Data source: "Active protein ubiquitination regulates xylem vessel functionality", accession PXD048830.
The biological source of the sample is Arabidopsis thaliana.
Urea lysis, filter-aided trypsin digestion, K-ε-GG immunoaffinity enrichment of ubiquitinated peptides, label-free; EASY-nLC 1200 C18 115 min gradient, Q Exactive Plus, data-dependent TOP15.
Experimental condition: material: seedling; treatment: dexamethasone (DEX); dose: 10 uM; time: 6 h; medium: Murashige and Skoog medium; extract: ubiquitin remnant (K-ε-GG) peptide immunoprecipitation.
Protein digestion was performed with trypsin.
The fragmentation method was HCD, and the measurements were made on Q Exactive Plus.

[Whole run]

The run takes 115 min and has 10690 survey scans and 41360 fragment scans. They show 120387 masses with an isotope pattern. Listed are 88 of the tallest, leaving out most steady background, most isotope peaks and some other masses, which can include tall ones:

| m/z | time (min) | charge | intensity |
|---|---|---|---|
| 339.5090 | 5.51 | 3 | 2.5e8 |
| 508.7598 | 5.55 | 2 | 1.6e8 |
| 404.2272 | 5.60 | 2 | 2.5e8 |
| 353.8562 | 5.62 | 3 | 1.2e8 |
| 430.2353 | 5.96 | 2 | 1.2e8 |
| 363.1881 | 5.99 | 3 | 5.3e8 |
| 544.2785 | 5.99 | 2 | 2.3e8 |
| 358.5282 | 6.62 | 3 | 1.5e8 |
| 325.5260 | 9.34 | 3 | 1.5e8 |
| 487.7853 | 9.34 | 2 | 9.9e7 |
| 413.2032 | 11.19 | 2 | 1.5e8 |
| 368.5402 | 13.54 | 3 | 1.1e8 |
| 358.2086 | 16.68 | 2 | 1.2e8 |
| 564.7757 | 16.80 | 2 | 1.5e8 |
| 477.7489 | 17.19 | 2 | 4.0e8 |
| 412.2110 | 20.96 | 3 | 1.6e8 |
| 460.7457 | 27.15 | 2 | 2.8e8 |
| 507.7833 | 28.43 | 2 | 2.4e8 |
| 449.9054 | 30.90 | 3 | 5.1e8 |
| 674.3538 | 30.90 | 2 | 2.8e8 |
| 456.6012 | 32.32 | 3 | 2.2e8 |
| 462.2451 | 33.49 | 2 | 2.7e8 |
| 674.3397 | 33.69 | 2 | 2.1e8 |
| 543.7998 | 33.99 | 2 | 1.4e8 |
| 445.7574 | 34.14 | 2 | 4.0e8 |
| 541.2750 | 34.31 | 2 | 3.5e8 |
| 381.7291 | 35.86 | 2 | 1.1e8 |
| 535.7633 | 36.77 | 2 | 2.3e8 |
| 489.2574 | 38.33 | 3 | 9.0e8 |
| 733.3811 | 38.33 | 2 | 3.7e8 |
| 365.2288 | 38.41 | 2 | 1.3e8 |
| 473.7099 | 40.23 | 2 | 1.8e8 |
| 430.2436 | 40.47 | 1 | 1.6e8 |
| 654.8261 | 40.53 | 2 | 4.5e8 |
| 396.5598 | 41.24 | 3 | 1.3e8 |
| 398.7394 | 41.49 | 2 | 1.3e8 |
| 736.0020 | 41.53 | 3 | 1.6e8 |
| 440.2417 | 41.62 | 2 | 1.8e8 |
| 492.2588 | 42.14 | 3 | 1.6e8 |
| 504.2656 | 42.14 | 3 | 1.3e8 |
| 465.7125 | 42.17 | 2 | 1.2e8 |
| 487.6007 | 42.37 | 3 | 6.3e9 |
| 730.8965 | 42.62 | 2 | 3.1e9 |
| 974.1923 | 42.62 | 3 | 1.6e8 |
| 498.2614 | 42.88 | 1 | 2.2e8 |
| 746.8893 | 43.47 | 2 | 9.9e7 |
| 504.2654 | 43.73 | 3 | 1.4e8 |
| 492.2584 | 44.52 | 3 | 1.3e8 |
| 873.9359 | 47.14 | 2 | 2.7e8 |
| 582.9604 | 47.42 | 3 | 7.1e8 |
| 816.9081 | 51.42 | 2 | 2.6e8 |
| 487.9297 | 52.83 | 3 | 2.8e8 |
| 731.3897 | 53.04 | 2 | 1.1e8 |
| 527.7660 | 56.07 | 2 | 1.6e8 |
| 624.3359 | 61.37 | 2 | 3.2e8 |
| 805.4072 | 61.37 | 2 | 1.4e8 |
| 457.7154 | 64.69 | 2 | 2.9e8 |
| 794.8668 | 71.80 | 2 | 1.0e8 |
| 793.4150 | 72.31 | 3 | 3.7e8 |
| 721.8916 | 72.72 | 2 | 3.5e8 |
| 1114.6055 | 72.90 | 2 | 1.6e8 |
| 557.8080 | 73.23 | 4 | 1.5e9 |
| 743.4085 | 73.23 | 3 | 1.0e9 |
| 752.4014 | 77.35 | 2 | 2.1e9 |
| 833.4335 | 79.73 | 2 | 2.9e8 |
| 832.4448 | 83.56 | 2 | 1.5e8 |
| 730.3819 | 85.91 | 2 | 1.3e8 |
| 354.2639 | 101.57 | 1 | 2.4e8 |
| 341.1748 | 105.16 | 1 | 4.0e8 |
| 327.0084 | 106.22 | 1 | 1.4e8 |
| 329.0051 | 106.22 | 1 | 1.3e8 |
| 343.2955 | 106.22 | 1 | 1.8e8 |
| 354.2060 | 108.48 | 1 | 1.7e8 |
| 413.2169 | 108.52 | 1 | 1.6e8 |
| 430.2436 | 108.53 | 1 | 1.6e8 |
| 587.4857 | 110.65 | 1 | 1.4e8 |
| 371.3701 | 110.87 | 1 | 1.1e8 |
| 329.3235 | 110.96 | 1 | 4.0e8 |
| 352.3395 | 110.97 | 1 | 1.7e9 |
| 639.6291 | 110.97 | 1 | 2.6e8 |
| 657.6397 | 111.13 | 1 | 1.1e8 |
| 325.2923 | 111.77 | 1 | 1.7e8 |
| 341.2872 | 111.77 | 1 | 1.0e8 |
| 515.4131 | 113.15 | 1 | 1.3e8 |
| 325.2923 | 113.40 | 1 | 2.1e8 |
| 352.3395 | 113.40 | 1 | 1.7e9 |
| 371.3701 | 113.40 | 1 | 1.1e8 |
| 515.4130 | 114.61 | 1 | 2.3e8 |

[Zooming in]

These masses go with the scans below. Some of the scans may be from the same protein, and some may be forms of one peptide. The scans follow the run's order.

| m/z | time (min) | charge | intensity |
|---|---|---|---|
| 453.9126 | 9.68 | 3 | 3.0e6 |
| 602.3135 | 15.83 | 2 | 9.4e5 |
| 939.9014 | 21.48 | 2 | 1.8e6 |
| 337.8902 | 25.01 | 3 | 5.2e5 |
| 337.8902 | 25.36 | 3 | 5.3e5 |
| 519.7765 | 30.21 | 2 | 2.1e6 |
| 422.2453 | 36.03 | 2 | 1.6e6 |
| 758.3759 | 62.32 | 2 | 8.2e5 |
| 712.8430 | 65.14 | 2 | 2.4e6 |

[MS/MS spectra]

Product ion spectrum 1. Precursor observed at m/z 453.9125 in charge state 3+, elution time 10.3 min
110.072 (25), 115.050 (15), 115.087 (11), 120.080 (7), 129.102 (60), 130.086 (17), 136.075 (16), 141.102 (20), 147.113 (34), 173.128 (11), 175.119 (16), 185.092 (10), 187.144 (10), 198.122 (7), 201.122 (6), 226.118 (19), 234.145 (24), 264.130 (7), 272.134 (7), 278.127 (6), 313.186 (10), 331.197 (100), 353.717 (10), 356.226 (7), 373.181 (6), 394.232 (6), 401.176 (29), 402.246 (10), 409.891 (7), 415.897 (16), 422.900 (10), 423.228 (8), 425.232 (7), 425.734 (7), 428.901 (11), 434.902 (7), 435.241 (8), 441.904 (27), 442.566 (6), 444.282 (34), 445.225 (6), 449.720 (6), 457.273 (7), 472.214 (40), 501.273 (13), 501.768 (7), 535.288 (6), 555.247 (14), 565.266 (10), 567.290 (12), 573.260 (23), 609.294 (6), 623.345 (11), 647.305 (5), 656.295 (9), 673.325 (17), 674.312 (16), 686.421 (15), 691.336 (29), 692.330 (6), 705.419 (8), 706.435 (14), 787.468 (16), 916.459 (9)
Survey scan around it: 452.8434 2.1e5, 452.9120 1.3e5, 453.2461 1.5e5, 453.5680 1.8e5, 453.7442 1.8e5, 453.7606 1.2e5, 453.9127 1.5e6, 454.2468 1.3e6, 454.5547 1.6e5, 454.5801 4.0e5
ID: RDEATTK(gg)IPSK - very high, 99%
Explained peaks:
- 147.113: y1
- 234.145: y2
- 331.197: y3
- 444.282: y4
- 686.421: y5
- 787.468: y6
- 394.232: y6^2
- 272.134: b2
- 401.176: b3
- 472.214: b4
- 573.260: b5
- 674.312: b6
- 916.459: b7
- 129.102: y1-18
- 130.086: y1-17
- 313.186: y3-18
- 555.247: b5-18
- 278.127: b5-18^2
- 656.295: b6-18
- 449.720: b7-18^2
- 373.181: a3
- 185.092: int. PS
- 356.226: int. K(gg)I
- 457.273: int. TK(gg)I

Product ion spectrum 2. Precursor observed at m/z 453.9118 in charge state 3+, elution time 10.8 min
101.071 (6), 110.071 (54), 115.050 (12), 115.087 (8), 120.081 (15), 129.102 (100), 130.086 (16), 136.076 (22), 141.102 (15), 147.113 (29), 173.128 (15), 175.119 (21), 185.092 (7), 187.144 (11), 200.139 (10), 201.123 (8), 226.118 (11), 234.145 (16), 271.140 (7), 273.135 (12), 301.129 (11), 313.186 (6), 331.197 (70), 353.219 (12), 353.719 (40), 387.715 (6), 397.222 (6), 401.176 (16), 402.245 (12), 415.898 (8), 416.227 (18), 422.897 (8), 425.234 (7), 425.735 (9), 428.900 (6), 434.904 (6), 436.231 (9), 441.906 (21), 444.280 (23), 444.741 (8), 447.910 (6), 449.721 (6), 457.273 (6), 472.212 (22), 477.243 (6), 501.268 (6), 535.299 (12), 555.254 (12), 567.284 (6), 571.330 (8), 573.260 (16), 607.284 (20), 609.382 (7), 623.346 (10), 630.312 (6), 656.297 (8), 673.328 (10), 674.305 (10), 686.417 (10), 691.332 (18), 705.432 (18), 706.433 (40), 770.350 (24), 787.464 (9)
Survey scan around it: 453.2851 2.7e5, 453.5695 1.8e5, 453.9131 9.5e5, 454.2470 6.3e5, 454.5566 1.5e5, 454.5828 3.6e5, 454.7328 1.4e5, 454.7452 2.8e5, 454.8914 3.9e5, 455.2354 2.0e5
The same precursor as scan 1. Recurring here: that scan's b5, b6, y1, y2, y3, y4, y5 and y6.
ID: RDEATTK(gg)IPSK - very high, 99%
Explained peaks:
- 147.113: y1
- 234.145: y2
- 331.197: y3
- 444.280: y4
- 686.417: y5
- 787.464: y6
- 401.176: b3
- 472.212: b4
- 573.260: b5
- 674.305: b6
- 129.102: y1-18
- 130.086: y1-17
- 313.186: y3-18
- 555.254: b5-18
- 656.297: b6-18
- 449.721: b7-18^2
- 447.910: precursor-18^3
- 457.273: int. TK(gg)I

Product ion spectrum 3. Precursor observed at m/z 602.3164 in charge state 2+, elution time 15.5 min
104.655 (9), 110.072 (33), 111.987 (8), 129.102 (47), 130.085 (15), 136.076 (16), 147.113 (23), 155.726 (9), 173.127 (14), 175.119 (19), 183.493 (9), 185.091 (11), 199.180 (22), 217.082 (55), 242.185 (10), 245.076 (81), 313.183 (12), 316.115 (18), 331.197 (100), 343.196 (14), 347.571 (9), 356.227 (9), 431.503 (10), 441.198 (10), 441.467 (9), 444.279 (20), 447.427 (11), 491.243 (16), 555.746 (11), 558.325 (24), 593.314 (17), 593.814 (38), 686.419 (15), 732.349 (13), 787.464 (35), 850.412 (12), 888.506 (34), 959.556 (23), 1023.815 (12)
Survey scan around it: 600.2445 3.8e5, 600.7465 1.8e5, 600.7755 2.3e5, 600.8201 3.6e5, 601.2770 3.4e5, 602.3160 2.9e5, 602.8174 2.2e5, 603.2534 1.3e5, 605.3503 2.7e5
Compared with scan 2, the neutral mass is about 156.10 Da lighter. The peaks in common include that scan's y1, y3, y4, y5 and y6. Moved by the same mass: scan 2's b3 to 245.076 (b2 here), b4 to 316.115 (b3 here).
ID: DEATTK(gg)IPSK - very high, 99%
Explained peaks:
- 147.113: y1
- 331.197: y3
- 444.279: y4
- 686.419: y5
- 787.464: y6
- 888.506: y7
- 959.556: y8
- 245.076: b2
- 316.115: b3
- 129.102: y1-18
- 130.085: y1-17
- 313.183: y3-18
- 217.082: a2
- 593.314: precursor-18^2
- 185.091: int. PS
- 356.227: int. K(gg)I
- 558.325: int. TTK(gg)I

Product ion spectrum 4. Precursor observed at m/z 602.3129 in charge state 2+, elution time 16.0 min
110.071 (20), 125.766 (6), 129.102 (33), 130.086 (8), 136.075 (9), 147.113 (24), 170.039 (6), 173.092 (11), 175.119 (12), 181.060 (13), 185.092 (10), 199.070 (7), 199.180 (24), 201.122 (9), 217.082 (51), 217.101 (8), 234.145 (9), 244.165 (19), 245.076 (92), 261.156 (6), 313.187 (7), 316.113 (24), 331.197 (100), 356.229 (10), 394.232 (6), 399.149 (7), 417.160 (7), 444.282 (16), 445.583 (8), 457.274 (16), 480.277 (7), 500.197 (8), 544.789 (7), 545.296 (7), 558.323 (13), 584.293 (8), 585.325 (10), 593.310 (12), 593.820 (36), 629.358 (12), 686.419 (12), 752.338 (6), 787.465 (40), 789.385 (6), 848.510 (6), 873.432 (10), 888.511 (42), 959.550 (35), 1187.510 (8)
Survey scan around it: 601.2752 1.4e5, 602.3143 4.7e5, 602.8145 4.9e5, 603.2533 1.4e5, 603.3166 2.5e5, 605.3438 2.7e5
Same precursor as scan 3. The peaks in common include scan 3's b3, y1, y3, y4, y5, y6, y7 and y8.
ID: DEATTK(gg)IPSK - very high, 99%
Explained peaks:
- 147.113: y1
- 234.145: y2
- 331.197: y3
- 444.282: y4
- 686.419: y5
- 787.465: y6
- 394.232: y6^2
- 888.511: y7
- 959.550: y8
- 480.277: y8^2
- 245.076: b2
- 316.113: b3
- 417.160: b4
- 873.432: b7
- 129.102: y1-18
- 130.086: y1-17
- 313.187: y3-18
- 399.149: b4-18
- 500.197: b5-18
- 217.082: a2
- 593.310: precursor-18^2
- 173.092: int. AT
- 185.092: int. PS
- 356.229: int. K(gg)I
- 457.274: int. TK(gg)I
- 558.323: int. TTK(gg)I

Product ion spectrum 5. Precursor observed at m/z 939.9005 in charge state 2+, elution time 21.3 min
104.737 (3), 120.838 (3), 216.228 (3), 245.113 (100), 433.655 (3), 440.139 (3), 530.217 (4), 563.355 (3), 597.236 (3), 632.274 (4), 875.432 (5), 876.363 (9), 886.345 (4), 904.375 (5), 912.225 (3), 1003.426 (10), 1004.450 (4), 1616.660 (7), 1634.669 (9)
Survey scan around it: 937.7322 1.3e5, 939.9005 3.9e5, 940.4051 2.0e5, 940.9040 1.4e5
ID: EGSDSADK(gg)VSTGTGGGNPE - low, 60%; else something unlisted - low, 40%
Explained peaks:
- 245.113: y2
- 530.217: y6
- 876.363: y10
- 904.375: b8
- 1003.426: b9
- 1634.669: b17
- 886.345: b8-18
- 1616.660: b17-18

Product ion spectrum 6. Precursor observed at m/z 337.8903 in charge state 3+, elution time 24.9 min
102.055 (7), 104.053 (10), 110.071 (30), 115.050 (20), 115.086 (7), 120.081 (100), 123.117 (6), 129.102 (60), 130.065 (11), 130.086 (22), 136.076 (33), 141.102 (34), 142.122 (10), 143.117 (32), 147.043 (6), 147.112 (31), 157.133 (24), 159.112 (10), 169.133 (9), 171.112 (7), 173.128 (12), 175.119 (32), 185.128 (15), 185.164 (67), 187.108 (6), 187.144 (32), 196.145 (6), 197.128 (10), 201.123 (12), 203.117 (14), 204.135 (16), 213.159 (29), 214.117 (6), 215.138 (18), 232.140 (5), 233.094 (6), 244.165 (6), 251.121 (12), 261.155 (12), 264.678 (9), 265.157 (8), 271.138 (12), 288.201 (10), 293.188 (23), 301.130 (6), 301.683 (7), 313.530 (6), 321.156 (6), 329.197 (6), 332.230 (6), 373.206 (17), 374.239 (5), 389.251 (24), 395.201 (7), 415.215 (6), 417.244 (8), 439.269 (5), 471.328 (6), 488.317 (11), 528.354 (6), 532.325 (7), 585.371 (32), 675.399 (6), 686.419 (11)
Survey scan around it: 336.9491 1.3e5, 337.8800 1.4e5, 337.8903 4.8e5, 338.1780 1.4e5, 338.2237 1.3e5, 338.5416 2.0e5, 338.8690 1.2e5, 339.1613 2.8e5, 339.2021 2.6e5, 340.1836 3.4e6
ID: LVITPVK(gg)K - very high, 99%
Explained peaks:
- 147.112: y1
- 389.251: y2
- 488.317: y3
- 585.371: y4
- 293.188: y4^2
- 686.419: y5
- 213.159: b2
- 129.102: y1-18
- 130.086: y1-17
- 185.164: a2
- 439.269: int. PVK(gg)

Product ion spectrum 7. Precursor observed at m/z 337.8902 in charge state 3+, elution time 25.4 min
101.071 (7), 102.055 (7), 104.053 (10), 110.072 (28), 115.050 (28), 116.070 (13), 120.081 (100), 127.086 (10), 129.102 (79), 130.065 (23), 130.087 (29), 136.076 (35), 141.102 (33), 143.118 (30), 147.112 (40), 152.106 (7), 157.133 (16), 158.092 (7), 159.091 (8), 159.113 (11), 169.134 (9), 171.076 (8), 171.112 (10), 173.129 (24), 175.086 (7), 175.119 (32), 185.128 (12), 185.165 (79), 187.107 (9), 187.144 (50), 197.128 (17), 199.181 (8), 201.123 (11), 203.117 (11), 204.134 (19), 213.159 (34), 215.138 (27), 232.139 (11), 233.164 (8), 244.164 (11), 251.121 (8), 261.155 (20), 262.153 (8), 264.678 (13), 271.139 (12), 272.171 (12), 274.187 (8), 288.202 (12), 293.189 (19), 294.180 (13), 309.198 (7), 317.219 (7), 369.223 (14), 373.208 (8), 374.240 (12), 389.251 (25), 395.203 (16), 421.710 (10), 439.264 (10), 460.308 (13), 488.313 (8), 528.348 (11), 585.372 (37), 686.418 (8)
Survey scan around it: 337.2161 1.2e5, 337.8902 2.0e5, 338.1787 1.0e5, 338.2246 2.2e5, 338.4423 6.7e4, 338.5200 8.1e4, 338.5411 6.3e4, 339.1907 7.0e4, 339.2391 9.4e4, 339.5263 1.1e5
The same precursor as scan 6. The peaks in common include that scan's b2, y1, y2, y3, y4, y4^2 and y5.
ID: LVITPVK(gg)K - very high, 99%
Explained peaks:
- 147.112: y1
- 389.251: y2
- 488.313: y3
- 585.372: y4
- 293.189: y4^2
- 686.418: y5
- 213.159: b2
- 129.102: y1-18
- 130.087: y1-17
- 185.165: a2
- 439.264: int. PVK(gg)

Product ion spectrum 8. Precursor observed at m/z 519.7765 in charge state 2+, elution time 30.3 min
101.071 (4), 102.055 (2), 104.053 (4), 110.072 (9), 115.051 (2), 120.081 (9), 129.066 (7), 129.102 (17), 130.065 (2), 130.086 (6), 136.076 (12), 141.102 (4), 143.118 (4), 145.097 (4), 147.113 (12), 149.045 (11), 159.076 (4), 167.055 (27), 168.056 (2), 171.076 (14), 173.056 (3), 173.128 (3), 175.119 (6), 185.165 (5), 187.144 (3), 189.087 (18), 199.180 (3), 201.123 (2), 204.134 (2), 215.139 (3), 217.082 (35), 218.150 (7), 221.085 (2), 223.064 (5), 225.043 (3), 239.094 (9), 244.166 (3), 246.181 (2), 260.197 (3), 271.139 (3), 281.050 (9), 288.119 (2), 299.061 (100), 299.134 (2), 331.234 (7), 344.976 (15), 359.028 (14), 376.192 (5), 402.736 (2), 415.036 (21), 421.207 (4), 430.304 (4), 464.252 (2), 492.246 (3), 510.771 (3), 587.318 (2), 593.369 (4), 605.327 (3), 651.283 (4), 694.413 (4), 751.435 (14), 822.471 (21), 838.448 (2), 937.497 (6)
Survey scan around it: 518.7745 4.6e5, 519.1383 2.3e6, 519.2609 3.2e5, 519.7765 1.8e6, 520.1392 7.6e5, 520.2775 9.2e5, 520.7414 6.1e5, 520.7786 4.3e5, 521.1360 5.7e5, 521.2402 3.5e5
ID: TDAGTYVIAK - very high, 99%
Explained peaks:
- 147.113: y1
- 218.150: y2
- 331.234: y3
- 430.304: y4
- 593.369: y5
- 694.413: y6
- 751.435: y7
- 822.471: y8
- 937.497: y9
- 217.082: b2
- 288.119: b3
- 129.102: y1-18
- 130.086: y1-17
- 201.123: y2-17
- 402.736: y8-18^2
- 189.087: a2
- 510.771: precursor-18^2
- 421.207: int. GTYV
- 136.076: immonium Y

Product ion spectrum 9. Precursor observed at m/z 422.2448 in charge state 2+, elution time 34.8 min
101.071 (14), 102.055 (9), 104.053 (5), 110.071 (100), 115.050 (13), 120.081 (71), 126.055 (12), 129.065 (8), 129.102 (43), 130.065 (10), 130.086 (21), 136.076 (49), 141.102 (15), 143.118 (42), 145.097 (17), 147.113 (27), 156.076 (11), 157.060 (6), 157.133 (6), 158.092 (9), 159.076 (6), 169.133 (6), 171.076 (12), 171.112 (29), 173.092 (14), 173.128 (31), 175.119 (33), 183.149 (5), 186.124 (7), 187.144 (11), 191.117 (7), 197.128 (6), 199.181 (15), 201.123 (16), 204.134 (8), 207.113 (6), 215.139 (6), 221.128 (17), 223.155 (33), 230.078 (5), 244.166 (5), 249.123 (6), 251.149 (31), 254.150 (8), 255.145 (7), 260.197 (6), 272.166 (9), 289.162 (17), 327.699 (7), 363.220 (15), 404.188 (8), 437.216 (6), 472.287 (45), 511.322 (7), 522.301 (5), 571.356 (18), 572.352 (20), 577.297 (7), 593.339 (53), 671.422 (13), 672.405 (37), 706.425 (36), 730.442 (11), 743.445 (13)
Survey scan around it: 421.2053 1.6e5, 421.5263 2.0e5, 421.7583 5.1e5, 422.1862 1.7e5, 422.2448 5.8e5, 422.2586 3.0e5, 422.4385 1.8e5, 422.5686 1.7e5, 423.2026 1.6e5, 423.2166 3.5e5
ID: HLAFSIR - high, 95%
Explained peaks:
- 175.119: y1
- 522.301: y4
- 593.339: y5
- 706.425: y6
- 251.149: b2
- 158.092: y1-17
- 223.155: a2
- 110.071: immonium H
- 120.081: immonium F

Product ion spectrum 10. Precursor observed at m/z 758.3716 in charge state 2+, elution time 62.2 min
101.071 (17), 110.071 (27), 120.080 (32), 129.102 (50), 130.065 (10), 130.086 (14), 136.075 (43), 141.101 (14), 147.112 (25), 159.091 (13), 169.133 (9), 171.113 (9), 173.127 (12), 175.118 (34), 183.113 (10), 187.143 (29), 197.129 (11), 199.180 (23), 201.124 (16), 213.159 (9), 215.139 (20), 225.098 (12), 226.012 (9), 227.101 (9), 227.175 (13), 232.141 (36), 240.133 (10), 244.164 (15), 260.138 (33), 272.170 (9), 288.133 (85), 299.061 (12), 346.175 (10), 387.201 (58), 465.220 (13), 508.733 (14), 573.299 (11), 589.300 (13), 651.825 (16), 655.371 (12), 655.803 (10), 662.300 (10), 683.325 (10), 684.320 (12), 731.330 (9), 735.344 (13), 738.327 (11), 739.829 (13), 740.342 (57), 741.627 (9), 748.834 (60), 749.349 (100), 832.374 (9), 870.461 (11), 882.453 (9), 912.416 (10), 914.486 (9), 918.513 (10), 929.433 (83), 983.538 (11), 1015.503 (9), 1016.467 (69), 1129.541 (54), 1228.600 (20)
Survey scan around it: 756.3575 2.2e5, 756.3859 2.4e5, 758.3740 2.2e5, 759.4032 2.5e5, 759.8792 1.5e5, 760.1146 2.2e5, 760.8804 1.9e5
ID: TWVISPGSN(deam)DVSPR - high, 95%
Explained peaks:
- 175.118: y1
- 272.170: y2
- 573.299: y5
- 832.374: y8
- 929.433: y9
- 465.220: y9^2
- 1016.467: y10
- 508.733: y10^2
- 1129.541: y11
- 1228.600: y12
- 288.133: b2
- 387.201: b3
- 260.138: a2
- 159.091: immonium W

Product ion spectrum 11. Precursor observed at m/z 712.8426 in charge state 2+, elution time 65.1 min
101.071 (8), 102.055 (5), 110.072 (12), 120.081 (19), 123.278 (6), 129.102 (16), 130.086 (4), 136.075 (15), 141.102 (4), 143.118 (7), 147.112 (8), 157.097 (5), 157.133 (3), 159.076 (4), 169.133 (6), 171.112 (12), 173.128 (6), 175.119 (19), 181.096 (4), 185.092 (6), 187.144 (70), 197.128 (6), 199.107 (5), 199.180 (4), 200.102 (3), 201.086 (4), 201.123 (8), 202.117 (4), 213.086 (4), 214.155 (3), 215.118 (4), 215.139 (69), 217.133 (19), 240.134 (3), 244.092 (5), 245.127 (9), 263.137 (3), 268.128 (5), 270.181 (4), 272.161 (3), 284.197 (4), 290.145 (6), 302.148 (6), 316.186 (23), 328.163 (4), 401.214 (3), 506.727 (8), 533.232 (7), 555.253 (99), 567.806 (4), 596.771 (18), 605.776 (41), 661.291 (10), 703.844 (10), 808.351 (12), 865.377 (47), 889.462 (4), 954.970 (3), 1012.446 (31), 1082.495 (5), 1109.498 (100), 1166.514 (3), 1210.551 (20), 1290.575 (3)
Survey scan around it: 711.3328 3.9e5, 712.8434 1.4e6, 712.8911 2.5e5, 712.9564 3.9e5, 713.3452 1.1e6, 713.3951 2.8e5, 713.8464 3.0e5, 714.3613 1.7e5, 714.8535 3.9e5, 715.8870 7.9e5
ID: TLTPFGFQNEDR - very high, 99%
Explained peaks:
- 175.119: y1
- 290.145: y2
- 533.232: y4
- 661.291: y5
- 808.351: y6
- 865.377: y7
- 1012.446: y8
- 506.727: y8^2
- 1109.498: y9
- 555.253: y9^2
- 1210.551: y10
- 605.776: y10^2
- 215.139: b2
- 316.186: b3
- 596.771: y10-18^2
- 197.128: b2-18
- 187.144: a2
- 703.844: precursor-18^2
- 171.112: int. TP-28
- 181.096: int. TP-18
- 199.107: int. TP
- 217.133: int. PF-28
- 244.092: int. NE
- 245.127: int. PF
- 302.148: int. PFG
- 101.071: immonium Q
- 102.055: immonium E
- 120.081: immonium F

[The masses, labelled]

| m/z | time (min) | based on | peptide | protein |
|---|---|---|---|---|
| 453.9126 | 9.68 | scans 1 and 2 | RDEATTK(gg)IPSK | RPN1B |
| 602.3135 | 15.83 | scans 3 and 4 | DEATTK(gg)IPSK | RPN1B |
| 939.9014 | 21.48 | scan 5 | EGSDSADK(gg)VSTGTGGGNPE (uncertain) | GEP, if the peptide is right |
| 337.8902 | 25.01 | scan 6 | LVITPVK(gg)K | At1g29880 |
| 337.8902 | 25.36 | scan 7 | LVITPVK(gg)K | At1g29880 |
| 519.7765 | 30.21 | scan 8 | TDAGTYVIAK | GEP |
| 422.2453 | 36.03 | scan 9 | HLAFSIR | GEP |
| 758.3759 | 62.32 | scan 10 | TWVISPGSN(deam)DVSPR | GEP |
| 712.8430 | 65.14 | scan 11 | TLTPFGFQNEDR | GEP |

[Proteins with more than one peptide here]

- Scans 1, 2, 3 and 4: 2 peptides of 26S proteasome non-ATPase regulatory subunit 2 homolog B (RPN1B, Q6XJG8). These scans cover residues 16-26 of its 891 residues.
- Scans 8, 9, 10 and 11: 4 peptides of Probable glutamyl endopeptidase, chloroplastic (GEP, Q8VZF3). These scans cover residues 217-223, 496-509, 531-540 and 810-821 of its 960 residues. Scan 5 may belong here too.